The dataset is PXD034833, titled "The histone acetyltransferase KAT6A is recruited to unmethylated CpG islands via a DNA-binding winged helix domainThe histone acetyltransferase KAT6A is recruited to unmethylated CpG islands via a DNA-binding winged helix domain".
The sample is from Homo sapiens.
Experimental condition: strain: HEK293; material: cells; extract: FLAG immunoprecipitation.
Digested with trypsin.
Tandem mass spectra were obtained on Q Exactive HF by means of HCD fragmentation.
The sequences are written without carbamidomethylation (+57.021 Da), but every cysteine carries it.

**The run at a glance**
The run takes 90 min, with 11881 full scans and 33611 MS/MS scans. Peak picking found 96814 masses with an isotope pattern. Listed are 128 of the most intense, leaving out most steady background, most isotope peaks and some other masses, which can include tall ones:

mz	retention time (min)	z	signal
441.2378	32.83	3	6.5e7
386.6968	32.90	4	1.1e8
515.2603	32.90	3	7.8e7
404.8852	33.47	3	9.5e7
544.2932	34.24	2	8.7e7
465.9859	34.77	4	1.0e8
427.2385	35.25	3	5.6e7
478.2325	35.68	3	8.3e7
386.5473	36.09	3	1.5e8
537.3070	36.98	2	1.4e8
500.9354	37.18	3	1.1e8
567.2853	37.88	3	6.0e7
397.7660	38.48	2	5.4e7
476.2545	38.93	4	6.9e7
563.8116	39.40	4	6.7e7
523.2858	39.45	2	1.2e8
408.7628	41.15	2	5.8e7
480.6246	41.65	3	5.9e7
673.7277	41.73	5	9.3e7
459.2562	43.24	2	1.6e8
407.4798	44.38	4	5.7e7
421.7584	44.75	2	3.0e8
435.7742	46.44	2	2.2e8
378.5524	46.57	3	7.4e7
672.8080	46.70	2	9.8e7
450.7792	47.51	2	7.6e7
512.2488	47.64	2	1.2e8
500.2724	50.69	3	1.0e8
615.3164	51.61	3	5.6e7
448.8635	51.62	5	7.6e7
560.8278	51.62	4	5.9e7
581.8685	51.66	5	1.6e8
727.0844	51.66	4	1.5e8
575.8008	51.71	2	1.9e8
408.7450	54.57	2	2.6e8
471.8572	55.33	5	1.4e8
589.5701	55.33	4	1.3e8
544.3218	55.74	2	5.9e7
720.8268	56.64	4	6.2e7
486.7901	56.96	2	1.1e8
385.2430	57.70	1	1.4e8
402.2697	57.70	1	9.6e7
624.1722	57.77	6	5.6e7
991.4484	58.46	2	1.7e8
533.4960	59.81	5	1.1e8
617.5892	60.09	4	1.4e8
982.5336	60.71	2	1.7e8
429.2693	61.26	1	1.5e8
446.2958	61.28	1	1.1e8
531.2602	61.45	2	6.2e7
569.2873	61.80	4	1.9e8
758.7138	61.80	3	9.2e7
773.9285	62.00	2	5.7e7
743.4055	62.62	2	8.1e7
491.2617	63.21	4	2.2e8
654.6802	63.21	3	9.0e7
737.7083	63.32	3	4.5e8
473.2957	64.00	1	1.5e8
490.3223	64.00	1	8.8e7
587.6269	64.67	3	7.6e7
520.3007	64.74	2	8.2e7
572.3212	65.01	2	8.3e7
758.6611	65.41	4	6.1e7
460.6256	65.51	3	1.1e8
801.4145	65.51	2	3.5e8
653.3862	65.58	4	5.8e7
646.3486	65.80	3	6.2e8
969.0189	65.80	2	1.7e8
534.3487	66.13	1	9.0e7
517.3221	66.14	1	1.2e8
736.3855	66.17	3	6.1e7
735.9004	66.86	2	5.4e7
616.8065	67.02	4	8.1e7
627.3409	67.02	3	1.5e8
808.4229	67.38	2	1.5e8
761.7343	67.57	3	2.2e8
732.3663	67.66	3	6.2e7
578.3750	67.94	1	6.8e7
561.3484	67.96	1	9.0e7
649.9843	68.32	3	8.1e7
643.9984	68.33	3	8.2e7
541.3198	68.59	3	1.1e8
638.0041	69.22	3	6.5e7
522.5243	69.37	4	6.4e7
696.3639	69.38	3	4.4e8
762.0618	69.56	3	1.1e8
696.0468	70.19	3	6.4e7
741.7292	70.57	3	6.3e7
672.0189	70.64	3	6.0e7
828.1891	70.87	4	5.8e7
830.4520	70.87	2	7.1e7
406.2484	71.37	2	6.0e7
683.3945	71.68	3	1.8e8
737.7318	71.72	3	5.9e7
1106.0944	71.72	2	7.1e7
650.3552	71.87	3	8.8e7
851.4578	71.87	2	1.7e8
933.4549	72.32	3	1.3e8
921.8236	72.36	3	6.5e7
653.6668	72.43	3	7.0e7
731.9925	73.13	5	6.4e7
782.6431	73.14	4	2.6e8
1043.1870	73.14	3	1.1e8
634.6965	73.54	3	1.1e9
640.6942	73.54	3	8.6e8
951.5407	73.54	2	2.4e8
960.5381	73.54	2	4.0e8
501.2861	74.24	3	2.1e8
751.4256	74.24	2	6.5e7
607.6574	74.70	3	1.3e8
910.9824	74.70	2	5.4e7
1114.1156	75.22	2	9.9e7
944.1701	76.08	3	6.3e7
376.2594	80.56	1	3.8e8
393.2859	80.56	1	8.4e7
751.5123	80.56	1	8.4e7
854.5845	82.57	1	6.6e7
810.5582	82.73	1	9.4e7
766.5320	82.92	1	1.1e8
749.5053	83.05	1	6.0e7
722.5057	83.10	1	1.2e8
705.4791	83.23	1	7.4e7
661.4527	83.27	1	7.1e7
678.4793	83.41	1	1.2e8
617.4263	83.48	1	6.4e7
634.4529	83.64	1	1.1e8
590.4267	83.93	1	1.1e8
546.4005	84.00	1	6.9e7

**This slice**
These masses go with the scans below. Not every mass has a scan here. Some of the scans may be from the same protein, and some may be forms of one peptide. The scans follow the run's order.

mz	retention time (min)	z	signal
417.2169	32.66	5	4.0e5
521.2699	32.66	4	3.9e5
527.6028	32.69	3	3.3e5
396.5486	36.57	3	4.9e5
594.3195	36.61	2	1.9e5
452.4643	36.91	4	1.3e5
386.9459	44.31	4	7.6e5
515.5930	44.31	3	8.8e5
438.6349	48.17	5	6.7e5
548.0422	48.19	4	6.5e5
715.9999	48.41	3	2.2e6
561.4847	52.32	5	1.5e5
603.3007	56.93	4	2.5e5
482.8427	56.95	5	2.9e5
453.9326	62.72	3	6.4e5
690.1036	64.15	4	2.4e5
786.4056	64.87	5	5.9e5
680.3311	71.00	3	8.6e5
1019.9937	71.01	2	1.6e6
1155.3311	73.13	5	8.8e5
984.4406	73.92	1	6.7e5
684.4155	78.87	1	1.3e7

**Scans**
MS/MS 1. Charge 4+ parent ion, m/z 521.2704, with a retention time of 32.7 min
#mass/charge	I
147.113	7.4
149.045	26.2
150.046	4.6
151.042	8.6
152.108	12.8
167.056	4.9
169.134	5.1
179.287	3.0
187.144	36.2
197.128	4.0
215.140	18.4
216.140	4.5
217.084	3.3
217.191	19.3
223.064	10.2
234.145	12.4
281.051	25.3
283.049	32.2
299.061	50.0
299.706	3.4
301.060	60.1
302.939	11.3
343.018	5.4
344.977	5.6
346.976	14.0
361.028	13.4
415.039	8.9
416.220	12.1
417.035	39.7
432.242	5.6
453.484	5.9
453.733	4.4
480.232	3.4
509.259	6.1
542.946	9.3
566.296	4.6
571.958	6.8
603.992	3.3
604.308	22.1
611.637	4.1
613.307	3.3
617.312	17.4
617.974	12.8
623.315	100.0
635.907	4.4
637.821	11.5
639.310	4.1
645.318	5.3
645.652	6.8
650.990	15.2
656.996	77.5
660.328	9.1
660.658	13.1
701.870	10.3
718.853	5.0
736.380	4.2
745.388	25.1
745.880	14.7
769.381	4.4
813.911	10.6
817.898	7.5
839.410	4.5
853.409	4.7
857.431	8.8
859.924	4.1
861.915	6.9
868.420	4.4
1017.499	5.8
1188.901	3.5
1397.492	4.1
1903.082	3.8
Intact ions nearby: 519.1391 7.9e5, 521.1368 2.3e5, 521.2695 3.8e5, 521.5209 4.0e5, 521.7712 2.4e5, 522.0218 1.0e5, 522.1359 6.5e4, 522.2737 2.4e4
Explained peaks:
mz,ion
147.11,y1
234.15,y2
432.24,y4
416.22,y7²⁺
1017.50,y9
637.82,y12²⁺
701.87,y13²⁺
745.39,y14²⁺
813.91,y15²⁺
542.95,y15³⁺
857.43,y16²⁺
571.96,y16³⁺
604.31,y17³⁺
453.48,y17⁴⁺
623.32,y18³⁺
657.00,y19³⁺
215.14,b2
736.38,y14-H2O²⁺
197.13,b2-H2O
617.31,b13-H2O²⁺
187.14,a2
453.73,y17⁴⁺+i
Assignment: LTGPSHSKGSLGEERNPTSK
Confidence: firm, 99%
Protein: Protein polybromo-1 (PBRM1, Q86U86)

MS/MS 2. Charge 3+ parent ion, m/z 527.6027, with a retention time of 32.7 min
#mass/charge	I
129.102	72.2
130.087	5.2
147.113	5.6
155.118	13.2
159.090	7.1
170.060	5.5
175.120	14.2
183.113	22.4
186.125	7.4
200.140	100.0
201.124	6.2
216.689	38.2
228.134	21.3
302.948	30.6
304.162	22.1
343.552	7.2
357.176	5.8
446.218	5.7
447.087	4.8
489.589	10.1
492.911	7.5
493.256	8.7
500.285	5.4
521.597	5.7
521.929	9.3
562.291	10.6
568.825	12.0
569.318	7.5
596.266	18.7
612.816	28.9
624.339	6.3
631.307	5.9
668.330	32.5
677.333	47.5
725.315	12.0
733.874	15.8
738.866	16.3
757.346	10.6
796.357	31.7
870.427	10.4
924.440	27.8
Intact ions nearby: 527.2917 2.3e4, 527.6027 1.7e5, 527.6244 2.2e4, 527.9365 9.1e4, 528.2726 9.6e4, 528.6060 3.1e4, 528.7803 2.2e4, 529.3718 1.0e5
Explained peaks:
mz,ion
175.12,y1
304.16,y2
596.27,y4
725.32,y5
796.36,y6
924.44,y7
562.29,y9²⁺
612.82,y10²⁺
677.33,y11²⁺
733.87,y12²⁺
489.59,y12³⁺
228.13,b2
357.18,b3
668.33,y11-H2O²⁺
200.14,a2
521.60,prec-H2O³⁺
521.93,prec-NH3³⁺
Assignment: NLETAKKAEYEER
Confidence: firm, 99%
Protein: Protein polybromo-1 (PBRM1, Q86U86)

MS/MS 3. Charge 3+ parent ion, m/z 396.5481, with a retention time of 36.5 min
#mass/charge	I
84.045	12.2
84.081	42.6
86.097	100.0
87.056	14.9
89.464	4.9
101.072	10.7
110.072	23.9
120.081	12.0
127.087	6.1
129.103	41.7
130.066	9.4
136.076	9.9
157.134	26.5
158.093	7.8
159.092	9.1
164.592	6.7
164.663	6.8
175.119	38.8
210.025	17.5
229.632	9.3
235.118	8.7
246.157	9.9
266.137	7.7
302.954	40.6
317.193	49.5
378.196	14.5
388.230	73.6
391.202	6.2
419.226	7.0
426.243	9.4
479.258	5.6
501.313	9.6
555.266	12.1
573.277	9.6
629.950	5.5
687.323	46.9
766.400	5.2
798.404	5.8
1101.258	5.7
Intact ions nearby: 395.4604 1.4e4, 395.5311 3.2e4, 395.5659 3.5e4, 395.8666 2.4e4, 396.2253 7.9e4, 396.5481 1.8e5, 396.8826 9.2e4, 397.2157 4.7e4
Explained peaks:
mz,ion
175.12,y1
246.16,y2
317.19,y3
388.23,y4
501.31,y5
573.28,b5
687.32,b6
158.09,y1-NH3
555.27,b5-H2O
86.10,immonium L/I
87.06,immonium N
Assignment: MRTPSNLAAAR
Confidence: firm, 99%
Protein: Protein polybromo-1 (PBRM1, Q86U86)

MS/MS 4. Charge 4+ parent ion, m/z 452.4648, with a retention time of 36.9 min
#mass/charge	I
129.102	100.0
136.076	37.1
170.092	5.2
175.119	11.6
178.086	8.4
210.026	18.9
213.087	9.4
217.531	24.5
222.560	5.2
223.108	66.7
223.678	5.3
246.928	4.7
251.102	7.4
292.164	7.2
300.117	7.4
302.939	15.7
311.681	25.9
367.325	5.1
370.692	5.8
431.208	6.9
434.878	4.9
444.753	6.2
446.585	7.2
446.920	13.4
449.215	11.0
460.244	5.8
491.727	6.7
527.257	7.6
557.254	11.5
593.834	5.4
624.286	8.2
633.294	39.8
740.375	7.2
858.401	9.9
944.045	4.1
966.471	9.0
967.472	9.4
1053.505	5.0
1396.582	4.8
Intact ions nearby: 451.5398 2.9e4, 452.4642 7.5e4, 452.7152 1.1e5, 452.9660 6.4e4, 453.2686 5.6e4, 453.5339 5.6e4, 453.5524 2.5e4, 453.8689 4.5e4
Explained peaks:
mz,ion
449.22,y4
740.38,y6
370.69,y6²⁺
966.47,y8
1053.51,y9
527.26,y9²⁺
633.29,y11²⁺
251.10,b2
129.10,y1-H2O
431.21,y4-H2O
624.29,y11-H2O²⁺
223.11,a2
300.12,int(PDS)
136.08,immonium Y
967.47,y8+i
Assignment: SYYKPDSPEYKAACK
Confidence: good, 90%
Protein: Protein polybromo-1 (PBRM1, Q86U86)

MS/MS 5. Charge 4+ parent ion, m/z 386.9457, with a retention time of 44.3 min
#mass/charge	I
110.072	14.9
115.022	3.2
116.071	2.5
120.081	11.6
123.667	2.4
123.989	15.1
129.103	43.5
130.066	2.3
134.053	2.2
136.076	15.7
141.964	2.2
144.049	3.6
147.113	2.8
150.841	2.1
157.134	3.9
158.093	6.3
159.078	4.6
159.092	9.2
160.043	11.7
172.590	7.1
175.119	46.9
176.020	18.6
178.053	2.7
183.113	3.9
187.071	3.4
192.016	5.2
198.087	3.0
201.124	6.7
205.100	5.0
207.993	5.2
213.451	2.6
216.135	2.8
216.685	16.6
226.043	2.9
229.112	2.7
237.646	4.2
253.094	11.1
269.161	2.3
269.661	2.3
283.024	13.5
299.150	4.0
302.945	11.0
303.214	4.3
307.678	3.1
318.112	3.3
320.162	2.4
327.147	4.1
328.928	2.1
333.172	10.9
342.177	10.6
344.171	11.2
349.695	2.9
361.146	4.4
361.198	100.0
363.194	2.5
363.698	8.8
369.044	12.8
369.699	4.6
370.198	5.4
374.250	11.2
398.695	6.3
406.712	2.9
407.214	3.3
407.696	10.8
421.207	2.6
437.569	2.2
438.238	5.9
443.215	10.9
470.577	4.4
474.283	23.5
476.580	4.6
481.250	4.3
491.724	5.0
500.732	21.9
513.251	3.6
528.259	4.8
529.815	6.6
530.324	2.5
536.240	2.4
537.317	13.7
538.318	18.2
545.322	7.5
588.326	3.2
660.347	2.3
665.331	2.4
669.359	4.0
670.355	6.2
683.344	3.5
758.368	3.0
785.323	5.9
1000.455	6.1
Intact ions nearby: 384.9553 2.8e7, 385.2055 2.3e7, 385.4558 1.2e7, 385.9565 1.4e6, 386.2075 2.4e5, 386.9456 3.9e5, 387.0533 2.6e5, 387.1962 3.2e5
Explained peaks:
mz,ion
175.12,y1
361.20,y2
474.28,y3
237.65,y3²⁺
545.32,y4
660.35,y5
665.33,y12²⁺
216.14,b2
481.25,b5
683.34,b7
342.18,b7²⁺
407.70,b8²⁺
443.22,b9²⁺
1000.46,b10
500.73,b10²⁺
536.24,b11²⁺
158.09,y1-NH3
344.17,y2-NH3
172.59,y2-NH3²⁺
333.17,b7-H2O²⁺
398.70,b8-H2O²⁺
491.72,b10-H2O²⁺
159.08,int(AD-CO)
187.07,int(AD)
318.11,int(MAD)
110.07,immonium H
159.09,immonium W
Assignment: SKGAHTTMADALWR
Confidence: firm, 99%
Protein: Protein polybromo-1 (PBRM1, Q86U86)

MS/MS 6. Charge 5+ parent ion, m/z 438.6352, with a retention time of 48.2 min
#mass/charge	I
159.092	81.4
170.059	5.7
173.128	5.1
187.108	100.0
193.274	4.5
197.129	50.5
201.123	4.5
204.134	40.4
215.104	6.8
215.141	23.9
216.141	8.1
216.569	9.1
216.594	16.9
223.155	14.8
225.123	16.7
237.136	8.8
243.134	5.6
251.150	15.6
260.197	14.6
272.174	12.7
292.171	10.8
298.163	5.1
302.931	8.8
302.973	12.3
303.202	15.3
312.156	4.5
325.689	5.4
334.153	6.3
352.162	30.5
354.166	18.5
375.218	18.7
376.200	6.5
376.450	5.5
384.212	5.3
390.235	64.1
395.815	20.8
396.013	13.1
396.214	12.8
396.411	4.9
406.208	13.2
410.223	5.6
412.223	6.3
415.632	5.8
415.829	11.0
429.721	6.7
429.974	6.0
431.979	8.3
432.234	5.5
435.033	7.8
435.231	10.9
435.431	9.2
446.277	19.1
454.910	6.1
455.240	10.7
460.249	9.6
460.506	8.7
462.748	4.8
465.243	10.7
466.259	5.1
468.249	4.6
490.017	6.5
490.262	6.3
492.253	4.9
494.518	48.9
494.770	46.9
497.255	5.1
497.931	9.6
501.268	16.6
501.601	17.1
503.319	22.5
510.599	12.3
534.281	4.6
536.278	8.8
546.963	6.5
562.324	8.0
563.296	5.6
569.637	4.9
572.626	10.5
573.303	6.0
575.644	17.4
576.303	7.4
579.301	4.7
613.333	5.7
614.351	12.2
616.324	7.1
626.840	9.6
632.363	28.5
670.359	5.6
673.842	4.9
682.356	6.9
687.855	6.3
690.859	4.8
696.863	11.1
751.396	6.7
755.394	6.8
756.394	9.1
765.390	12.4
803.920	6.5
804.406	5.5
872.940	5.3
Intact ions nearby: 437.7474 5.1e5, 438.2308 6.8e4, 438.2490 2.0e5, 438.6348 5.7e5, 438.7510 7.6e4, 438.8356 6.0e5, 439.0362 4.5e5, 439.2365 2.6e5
Explained peaks:
mz,ion
260.20,y2
446.28,y3
292.17,y4²⁺
670.36,y5
384.21,y6²⁺
562.32,y9²⁺
375.22,y9³⁺
626.84,y10²⁺
690.86,y11²⁺
755.39,y12²⁺
575.64,y14³⁺
613.33,y15³⁺
395.82,y16⁵⁺
415.63,y17⁵⁺
215.10,b2
352.16,b3
465.24,b4
803.92,b14²⁺
536.28,b14³⁺
432.23,y7-NH3²⁺
682.36,y11-NH3²⁺
334.15,b3-H2O
751.40,b13-H2O²⁺
187.11,a2
435.03,prec-H2O⁵⁺
435.23,prec-NH3⁵⁺
159.09,immonium W
396.01,y16⁵⁺+i
396.21,y16⁵⁺+2i
396.41,y16⁵⁺+3i
415.83,y17⁵⁺+i
435.43,prec-NH3⁵⁺+i
Assignment: DVHLSKEQESRLPSHWLK
Confidence: firm, 99%
Protein: Protein polybromo-1 (PBRM1, Q86U86)
Probably co-isolated: ELEISVGK [z=2] - y2 204.13, b2 243.13, y3 303.20, y4 390.24, y5 503.32, y6 632.36

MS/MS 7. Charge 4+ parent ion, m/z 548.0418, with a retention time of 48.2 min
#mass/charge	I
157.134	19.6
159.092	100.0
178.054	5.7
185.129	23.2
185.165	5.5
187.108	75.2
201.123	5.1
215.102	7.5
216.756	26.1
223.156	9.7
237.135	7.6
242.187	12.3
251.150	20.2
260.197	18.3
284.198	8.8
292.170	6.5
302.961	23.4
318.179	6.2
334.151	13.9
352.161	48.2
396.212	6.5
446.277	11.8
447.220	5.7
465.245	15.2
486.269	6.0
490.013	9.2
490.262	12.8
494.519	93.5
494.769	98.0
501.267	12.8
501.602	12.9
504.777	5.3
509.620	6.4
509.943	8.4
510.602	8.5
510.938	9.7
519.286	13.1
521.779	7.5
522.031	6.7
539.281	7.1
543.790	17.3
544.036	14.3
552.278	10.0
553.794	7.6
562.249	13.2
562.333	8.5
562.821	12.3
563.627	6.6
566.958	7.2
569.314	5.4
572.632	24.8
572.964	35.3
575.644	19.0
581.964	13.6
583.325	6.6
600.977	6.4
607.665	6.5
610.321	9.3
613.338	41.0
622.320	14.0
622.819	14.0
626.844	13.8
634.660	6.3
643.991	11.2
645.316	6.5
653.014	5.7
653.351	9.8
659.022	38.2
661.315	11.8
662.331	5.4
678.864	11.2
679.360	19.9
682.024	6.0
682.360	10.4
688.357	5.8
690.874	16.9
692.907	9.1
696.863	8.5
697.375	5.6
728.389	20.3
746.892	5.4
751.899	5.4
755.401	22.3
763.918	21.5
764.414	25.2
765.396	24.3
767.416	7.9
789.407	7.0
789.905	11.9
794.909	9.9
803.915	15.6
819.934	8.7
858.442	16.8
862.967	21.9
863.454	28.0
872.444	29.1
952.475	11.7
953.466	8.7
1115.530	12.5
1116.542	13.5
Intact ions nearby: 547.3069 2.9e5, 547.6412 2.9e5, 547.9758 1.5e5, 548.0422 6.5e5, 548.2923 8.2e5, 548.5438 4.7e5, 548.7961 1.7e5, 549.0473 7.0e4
The same neutral mass as scan 6, in a different charge state and at about the same time. The peaks in common include that scan's y2, y3, y4²⁺, y10²⁺, y11²⁺, y12²⁺, y14³⁺ and y15³⁺.
Explained peaks:
mz,ion
260.20,y2
446.28,y3
292.17,y4²⁺
767.42,y6
626.84,y10²⁺
690.87,y11²⁺
755.40,y12²⁺
862.97,y14²⁺
575.64,y14³⁺
613.34,y15³⁺
659.02,y16³⁺
494.52,y16⁴⁺
519.29,y17⁴⁺
215.10,b2
352.16,b3
465.25,b4
552.28,b5
803.92,b14²⁺
872.44,b15²⁺
581.96,b15³⁺
643.99,b16³⁺
242.19,y2-H2O
682.36,y11-NH3²⁺
334.15,b3-H2O
396.21,b7-H2O²⁺
794.91,b14-H2O²⁺
187.11,a2
543.79,prec-NH3⁴⁺
486.27,int(ESRL)
159.09,immonium W
494.77,y16⁴⁺+i
544.04,prec-NH3⁴⁺+i
Assignment: DVHLSKEQESRLPSHWLK
Confidence: firm, 99%
Protein: Protein polybromo-1 (PBRM1, Q86U86)
Probably co-isolated: LAVLKYYKVDENGK [z=3] - b2 185.13, b3 284.20, y3 318.18, y4 447.22, y5 562.25, y6 661.32, y7 789.41, y8 952.48

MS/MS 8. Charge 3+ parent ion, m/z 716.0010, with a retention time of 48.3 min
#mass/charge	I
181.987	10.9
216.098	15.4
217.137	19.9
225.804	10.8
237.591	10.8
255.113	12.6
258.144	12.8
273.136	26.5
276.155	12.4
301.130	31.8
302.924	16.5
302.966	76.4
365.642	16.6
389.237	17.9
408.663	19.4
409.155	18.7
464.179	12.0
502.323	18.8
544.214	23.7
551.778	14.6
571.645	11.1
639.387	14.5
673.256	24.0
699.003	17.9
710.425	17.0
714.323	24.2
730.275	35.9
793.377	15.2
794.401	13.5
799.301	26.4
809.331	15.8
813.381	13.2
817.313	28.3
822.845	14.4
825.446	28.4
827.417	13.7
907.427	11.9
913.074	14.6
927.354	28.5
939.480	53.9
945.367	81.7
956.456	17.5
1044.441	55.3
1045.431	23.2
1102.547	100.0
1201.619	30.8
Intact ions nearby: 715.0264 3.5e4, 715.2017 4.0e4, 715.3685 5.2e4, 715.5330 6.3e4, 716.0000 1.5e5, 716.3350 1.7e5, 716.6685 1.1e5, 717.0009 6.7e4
Explained peaks:
mz,ion
276.16,y2
389.24,y3
502.32,y4
639.39,y5
710.43,y6
825.45,y7
939.48,y8
1102.55,y9
551.78,y9²⁺
1201.62,y10
301.13,b2
544.21,b4
673.26,b5
730.28,b6
365.64,b6²⁺
817.31,b7
409.16,b7²⁺
945.37,b8
1044.44,b9
822.85,b14²⁺
258.14,y2-H2O
793.38,y14-NH3²⁺
799.30,b7-H2O
927.35,b8-H2O
464.18,b8-H2O²⁺
273.14,a2
216.10,int(SQ)
Assignment: HYNEEGSQVYNDAHILEK
Confidence: firm, 99%
Protein: Protein polybromo-1 (PBRM1, Q86U86)

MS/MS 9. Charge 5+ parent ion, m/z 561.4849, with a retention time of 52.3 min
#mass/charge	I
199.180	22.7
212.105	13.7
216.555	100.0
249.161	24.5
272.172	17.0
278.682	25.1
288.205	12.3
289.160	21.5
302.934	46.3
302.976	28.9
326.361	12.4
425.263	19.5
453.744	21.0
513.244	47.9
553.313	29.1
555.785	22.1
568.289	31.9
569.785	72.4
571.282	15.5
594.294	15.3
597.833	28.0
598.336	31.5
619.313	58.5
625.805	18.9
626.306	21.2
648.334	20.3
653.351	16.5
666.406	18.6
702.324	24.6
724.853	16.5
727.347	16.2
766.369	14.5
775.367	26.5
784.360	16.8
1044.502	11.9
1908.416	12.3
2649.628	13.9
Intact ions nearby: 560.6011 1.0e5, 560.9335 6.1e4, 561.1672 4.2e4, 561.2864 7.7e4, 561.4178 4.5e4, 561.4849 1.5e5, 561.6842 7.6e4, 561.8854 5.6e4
Explained peaks:
mz,ion
288.21,y2
425.26,y3
553.31,y4
666.41,y5
513.24,b9²⁺
569.79,b10²⁺
619.31,b11²⁺
724.85,b13²⁺
453.74,y7-NH3²⁺
Assignment: MCVGNRHGLLVPNNTTDQELQHIR picked at isotope +1
Confidence: good, 90%
Protein: Eukaryotic translation initiation factor 6 (EIF6, P56537)

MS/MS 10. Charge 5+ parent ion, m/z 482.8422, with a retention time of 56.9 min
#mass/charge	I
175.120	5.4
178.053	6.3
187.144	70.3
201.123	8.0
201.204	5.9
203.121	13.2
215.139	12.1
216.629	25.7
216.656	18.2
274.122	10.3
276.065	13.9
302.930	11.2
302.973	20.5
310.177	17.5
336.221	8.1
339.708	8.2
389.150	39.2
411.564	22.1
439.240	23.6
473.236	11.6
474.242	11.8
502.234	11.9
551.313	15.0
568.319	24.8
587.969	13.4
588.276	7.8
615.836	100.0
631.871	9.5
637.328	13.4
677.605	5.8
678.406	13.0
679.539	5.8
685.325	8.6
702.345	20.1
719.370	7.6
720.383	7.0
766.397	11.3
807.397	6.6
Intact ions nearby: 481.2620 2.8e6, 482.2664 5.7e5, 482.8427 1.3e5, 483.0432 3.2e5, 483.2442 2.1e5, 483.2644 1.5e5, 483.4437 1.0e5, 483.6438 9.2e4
Explained peaks:
mz,ion
310.18,y2
473.24,y3
588.28,y4
685.33,y5
702.35,y11²⁺
766.40,y12²⁺
587.97,y14³⁺
274.12,b2
389.15,b3
502.23,b4
474.24,a4
719.37,int(PSKKDY)
Assignment: LCDLFMVKPSKKDYPDYYK
Confidence: firm, 99%
Protein: Protein polybromo-1 (PBRM1, Q86U86)

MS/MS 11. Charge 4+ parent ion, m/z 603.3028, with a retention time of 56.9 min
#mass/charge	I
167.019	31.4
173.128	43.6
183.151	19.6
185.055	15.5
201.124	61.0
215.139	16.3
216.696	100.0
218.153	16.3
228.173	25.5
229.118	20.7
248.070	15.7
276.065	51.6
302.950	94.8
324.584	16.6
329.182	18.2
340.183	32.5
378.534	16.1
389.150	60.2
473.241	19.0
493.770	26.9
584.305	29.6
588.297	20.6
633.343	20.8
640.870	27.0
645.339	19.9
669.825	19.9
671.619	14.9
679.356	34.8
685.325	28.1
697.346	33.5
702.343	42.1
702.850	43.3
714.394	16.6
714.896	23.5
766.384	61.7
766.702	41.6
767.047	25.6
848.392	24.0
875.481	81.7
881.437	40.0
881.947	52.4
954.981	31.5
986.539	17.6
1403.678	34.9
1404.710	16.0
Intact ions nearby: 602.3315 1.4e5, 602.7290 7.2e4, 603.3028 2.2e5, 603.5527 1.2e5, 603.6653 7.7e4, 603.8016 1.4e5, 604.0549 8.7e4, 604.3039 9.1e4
Same neutral mass as scan 10, at another charge and at about the same time. The peaks in common include that scan's b3, y3, y5, y11²⁺ and y12²⁺.
Explained peaks:
mz,ion
473.24,y3
685.33,y5
848.39,y6
1403.68,y11
702.34,y11²⁺
766.38,y12²⁺
881.44,y14²⁺
954.98,y15²⁺
389.15,b3
702.85,y11²⁺+i
881.95,y14²⁺+i
Assignment: LCDLFMVKPSKKDYPDYYK
Confidence: good, 90%
Protein: Protein polybromo-1 (PBRM1, Q86U86)

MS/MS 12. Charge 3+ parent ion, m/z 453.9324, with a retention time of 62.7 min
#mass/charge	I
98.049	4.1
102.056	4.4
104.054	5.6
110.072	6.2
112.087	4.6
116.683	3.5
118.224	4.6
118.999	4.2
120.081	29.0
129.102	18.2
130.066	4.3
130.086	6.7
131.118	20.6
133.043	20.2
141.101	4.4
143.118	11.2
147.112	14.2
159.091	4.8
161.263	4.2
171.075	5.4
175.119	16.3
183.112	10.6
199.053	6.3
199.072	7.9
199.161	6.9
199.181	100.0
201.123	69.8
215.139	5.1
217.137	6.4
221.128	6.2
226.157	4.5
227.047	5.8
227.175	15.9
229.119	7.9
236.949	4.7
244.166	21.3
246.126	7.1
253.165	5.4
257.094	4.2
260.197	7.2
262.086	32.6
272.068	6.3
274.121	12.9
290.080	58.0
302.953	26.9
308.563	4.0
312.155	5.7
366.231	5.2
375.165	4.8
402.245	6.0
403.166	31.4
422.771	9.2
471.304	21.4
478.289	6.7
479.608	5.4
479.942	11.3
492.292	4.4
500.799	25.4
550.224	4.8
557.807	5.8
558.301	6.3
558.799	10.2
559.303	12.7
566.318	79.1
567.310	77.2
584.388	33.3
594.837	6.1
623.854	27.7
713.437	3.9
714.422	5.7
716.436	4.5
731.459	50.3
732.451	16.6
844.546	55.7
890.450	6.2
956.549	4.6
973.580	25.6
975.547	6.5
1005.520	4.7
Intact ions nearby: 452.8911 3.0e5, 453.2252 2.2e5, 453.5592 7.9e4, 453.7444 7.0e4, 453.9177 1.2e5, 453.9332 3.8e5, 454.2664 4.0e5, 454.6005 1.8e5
Explained peaks:
mz,ion
147.11,y1
244.17,y2
471.30,y4
584.39,y5
731.46,y6
366.23,y6²⁺
844.55,y7
422.77,y7²⁺
973.58,y8
567.31,y9²⁺
623.85,y10²⁺
227.18,b2
129.10,y1-H2O
130.09,y1-NH3
226.16,y2-H2O
714.42,y6-NH3
956.55,y8-NH3
478.29,y8-H2O²⁺
558.30,y9-H2O²⁺
558.80,y9-NH3²⁺
199.18,a2
246.13,int(LC-CO)
262.09,int(CE-CO)
272.07,int(CE-H2O)
274.12,int(LC)
290.08,int(CE)
403.17,int(LCE)
102.06,immonium E
112.09,immonium R-NH3
120.08,immonium F
133.04,immonium C(cam)
559.30,y9-NH3²⁺+i
Assignment: LLCELFIRAPK
Confidence: firm, 99%
Protein: Protein polybromo-1 (PBRM1, Q86U86)

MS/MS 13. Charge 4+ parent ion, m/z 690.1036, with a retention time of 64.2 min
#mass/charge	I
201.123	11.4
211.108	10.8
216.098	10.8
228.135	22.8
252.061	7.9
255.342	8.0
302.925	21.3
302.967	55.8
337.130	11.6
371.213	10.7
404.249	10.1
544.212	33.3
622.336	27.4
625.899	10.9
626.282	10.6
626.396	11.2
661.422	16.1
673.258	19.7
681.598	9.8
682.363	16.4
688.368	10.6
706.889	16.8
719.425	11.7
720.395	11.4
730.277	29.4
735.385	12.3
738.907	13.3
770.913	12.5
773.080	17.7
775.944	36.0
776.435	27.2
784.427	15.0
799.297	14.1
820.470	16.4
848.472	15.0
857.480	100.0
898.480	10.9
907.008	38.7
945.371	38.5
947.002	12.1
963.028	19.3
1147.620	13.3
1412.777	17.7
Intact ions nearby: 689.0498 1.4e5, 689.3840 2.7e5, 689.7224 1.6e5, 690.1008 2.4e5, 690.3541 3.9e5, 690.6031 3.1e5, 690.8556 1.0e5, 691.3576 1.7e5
Against scan 8, the neutral mass is about 611.40 Da heavier. Shared peaks include scan 8's b4, b5, b6 and b8. Shifted by that mass, divided by the ion's charge: that scan's y9²⁺ to 857.48 (y14²⁺ here).
Explained peaks:
mz,ion
404.25,y3
625.90,y10²⁺
661.42,y11²⁺
775.94,y13²⁺
857.48,y14²⁺
907.01,y15²⁺
544.21,b4
673.26,b5
337.13,b5²⁺
730.28,b6
945.37,b8
848.47,y14-H2O²⁺
799.30,b7-H2O
216.10,int(SQ)
228.14,int(QV)
626.40,y10²⁺+i
Assignment: HYNEEGSQVYNDAHILEKLLKEK
Confidence: good, 90%
Protein: Protein polybromo-1 (PBRM1, Q86U86)

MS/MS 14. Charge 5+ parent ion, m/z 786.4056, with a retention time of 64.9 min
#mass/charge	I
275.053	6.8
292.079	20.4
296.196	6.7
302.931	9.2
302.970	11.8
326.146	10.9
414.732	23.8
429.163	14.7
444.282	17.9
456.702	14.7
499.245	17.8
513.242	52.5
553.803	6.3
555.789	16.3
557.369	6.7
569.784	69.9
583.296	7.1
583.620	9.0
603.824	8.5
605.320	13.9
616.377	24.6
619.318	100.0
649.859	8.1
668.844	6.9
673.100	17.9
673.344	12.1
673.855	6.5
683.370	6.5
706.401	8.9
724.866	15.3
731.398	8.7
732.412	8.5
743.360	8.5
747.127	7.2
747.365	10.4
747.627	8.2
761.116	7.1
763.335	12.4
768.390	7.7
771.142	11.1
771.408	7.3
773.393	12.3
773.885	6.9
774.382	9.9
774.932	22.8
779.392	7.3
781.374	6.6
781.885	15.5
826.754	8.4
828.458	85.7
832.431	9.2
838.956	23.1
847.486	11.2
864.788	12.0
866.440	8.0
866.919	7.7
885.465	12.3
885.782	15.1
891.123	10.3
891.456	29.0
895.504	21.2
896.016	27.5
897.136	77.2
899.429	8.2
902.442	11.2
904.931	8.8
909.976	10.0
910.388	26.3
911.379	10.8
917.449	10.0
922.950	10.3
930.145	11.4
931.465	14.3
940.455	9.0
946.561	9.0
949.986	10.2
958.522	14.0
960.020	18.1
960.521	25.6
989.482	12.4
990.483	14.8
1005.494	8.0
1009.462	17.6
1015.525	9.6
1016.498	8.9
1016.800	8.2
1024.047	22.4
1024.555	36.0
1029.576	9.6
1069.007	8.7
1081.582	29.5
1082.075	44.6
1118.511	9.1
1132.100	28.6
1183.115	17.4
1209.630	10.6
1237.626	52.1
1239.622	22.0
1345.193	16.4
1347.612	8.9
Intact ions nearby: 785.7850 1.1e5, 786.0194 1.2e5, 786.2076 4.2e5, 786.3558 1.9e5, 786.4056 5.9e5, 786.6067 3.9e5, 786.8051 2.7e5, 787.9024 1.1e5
Explained peaks:
mz,ion
616.38,y5
731.40,y6
828.46,y7
414.73,y7²⁺
649.86,y11²⁺
706.40,y12²⁺
774.93,y13²⁺
838.96,y14²⁺
895.50,y15²⁺
960.02,y16²⁺
1024.05,y17²⁺
1081.58,y18²⁺
1132.10,y19²⁺
1239.62,y21²⁺
826.75,y21³⁺
864.79,y22³⁺
1345.19,y23²⁺
897.14,y23³⁺
930.15,y24³⁺
1024.56,y27³⁺
292.08,b2
456.70,b8²⁺
513.24,b9²⁺
569.78,b10²⁺
1237.63,b11
619.32,b11²⁺
724.87,b13²⁺
781.89,b14²⁺
940.46,b17²⁺
1069.01,b19²⁺
1015.53,y17-NH3²⁺
1209.63,a11
326.15,int(PNN)
960.52,y16²⁺+i
1082.08,y18²⁺+i
Assignment: MCVGNRHGLLVPNNTTDQELQHIRNSLPDTVQIR picked at isotope +2
Confidence: firm, 99%
Protein: Eukaryotic translation initiation factor 6 (EIF6, P56537)

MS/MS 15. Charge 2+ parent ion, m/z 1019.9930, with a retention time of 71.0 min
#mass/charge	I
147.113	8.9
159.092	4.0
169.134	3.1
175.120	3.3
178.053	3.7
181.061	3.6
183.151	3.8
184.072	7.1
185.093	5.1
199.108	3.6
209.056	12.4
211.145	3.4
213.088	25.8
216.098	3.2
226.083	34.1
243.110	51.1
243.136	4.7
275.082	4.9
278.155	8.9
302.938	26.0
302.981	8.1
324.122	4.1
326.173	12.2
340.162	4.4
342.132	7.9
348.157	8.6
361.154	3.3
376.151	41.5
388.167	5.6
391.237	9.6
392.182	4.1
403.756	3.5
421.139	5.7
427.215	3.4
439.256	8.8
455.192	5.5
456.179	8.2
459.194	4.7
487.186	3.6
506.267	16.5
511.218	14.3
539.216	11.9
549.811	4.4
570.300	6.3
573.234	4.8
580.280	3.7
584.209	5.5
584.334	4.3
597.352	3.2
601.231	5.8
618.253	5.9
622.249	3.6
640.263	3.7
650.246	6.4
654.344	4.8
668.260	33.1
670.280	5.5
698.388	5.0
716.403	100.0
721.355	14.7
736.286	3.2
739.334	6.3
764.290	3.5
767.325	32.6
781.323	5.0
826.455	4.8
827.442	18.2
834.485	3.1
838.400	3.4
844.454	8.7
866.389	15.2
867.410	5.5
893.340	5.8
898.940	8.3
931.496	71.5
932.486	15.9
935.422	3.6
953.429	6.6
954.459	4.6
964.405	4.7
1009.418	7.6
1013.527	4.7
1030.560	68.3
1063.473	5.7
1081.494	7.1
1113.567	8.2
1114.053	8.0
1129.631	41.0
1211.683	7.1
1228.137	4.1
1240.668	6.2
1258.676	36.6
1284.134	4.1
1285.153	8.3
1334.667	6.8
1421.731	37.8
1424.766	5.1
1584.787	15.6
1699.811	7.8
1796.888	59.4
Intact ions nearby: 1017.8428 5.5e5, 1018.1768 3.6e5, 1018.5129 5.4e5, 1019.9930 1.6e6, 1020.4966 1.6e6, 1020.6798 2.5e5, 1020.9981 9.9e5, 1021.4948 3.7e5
Explained peaks:
mz,ion
147.11,y1
278.16,y2
391.24,y3
506.27,y4
716.40,y6
844.45,y7
931.50,y8
1030.56,y9
1129.63,y10
1258.68,y11
1421.73,y12
1584.79,y13
1699.81,y14
1796.89,y15
898.94,y15²⁺
243.11,b2
340.16,b3
455.19,b4
618.25,b5
781.32,b6
1009.42,b8
698.39,y6-H2O
826.46,y7-H2O
827.44,y7-NH3
1013.53,y9-NH3
1240.67,y11-H2O
954.46,y16-NH3²⁺
226.08,b2-NH3
601.23,b5-NH3
764.29,b6-NH3
893.34,b7-NH3
183.15,int(PI-CO)
185.09,int(PD-CO)
211.15,int(PI)
213.09,int(PD)
216.10,int(SQ)
326.17,int(PID)
376.15,int(PDY)
392.18,int(YEV)
439.26,int(PIDL)
456.18,int(YYE)
539.22,int(PDYY)
570.30,int(PIDLM)
668.26,int(PDYYE)
767.33,int(PDYYEV)
Assignment: NQPDYYEVVSQPIDLMK
Confidence: firm, 99%
Protein: Protein polybromo-1 (PBRM1, Q86U86)

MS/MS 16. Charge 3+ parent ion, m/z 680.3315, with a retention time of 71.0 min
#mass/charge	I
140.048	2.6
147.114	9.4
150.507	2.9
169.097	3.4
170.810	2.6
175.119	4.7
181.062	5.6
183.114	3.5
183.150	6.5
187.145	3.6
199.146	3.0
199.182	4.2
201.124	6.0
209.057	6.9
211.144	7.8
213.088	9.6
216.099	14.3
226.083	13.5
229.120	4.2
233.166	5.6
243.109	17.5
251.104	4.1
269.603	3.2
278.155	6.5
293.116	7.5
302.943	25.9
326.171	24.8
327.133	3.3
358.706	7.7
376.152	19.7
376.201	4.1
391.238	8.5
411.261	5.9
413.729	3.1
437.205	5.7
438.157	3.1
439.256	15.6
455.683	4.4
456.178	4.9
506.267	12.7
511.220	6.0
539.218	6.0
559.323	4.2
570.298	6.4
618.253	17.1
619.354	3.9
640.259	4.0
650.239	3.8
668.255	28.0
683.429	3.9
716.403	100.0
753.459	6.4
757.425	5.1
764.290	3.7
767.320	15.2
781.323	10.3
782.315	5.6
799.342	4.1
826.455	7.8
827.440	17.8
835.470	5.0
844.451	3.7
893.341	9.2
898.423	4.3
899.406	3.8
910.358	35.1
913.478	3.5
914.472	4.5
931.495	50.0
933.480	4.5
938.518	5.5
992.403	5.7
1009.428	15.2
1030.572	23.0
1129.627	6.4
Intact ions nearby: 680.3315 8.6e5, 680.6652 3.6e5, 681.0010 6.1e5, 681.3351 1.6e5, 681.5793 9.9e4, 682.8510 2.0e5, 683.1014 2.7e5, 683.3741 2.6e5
The same neutral mass as scan 15, at another charge and at about the same time. Shared peaks include that scan's y2, y3, y4, y6, y7, y8, y9 and y10.
Explained peaks:
mz,ion
147.11,y1
278.16,y2
391.24,y3
506.27,y4
619.35,y5
716.40,y6
358.71,y6²⁺
844.45,y7
931.50,y8
1030.57,y9
1129.63,y10
243.11,b2
618.25,b5
781.32,b6
910.36,b7
1009.43,b8
826.46,y7-H2O
827.44,y7-NH3
413.73,y7-H2O²⁺
913.48,y8-H2O
914.47,y8-NH3
226.08,b2-NH3
438.16,b4-NH3
764.29,b6-NH3
893.34,b7-NH3
992.40,b8-NH3
183.15,int(PI-CO)
199.15,int(VV)
201.12,int(EV-CO)
211.14,int(PI)
213.09,int(PD)
216.10,int(SQ)
229.12,int(EV)
293.12,int(YE)
326.17,int(PID)
327.13,int(YY)
376.15,int(PDY)
439.26,int(PIDL)
456.18,int(YYE)
539.22,int(PDYY)
570.30,int(PIDLM)
668.26,int(PDYYE)
Assignment: NQPDYYEVVSQPIDLMK
Confidence: firm, 99%
Protein: Protein polybromo-1 (PBRM1, Q86U86)

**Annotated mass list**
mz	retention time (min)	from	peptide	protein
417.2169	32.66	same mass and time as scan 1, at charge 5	LTGPSHSKGSLGEERNPTSK	PBRM1
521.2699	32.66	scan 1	LTGPSHSKGSLGEERNPTSK	PBRM1
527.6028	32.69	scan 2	NLETAKKAEYEER	PBRM1
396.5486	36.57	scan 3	MRTPSNLAAAR	PBRM1
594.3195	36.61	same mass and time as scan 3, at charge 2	MRTPSNLAAAR	PBRM1
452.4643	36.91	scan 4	SYYKPDSPEYKAACK	PBRM1
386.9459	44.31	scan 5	SKGAHTTMADALWR	PBRM1
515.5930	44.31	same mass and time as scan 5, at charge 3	SKGAHTTMADALWR	PBRM1
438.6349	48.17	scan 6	DVHLSKEQESRLPSHWLK	PBRM1
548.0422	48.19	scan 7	DVHLSKEQESRLPSHWLK	PBRM1
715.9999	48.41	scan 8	HYNEEGSQVYNDAHILEK	PBRM1
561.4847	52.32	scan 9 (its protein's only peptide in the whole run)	MCVGNRHGLLVPNNTTDQELQHIR picked at isotope +1	EIF6 (rests on one peptide)
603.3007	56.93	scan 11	LCDLFMVKPSKKDYPDYYK	PBRM1
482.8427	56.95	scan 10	LCDLFMVKPSKKDYPDYYK	PBRM1
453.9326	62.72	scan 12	LLCELFIRAPK	PBRM1
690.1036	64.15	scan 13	HYNEEGSQVYNDAHILEKLLKEK	PBRM1
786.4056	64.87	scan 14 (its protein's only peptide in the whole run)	MCVGNRHGLLVPNNTTDQELQHIRNSLPDTVQIR picked at isotope +2	EIF6 (rests on one peptide)
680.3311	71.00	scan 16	NQPDYYEVVSQPIDLMK	PBRM1
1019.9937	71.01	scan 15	NQPDYYEVVSQPIDLMK	PBRM1
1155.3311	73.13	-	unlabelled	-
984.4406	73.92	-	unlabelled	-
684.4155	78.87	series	likely an ethoxylated polymer, one of a series 44.026 Da apart in neutral mass	-

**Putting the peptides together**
- Scans 1, 2, 3, 4, 5, 6, 7, 8, 10, 11, 12, 13, 15 and 16: 11 peptides of Protein polybromo-1 (PBRM1, Q86U86). These scans cover residues 67-77, 80-96, 125-139, 299-329, 542-560, 599-621, 1419-1431 and 1637-1668 of its 1689 residues.
- Scans 9 and 14: 2 peptides of Eukaryotic translation initiation factor 6 (EIF6, P56537). These scans cover residues 62-95 of its 245 residues.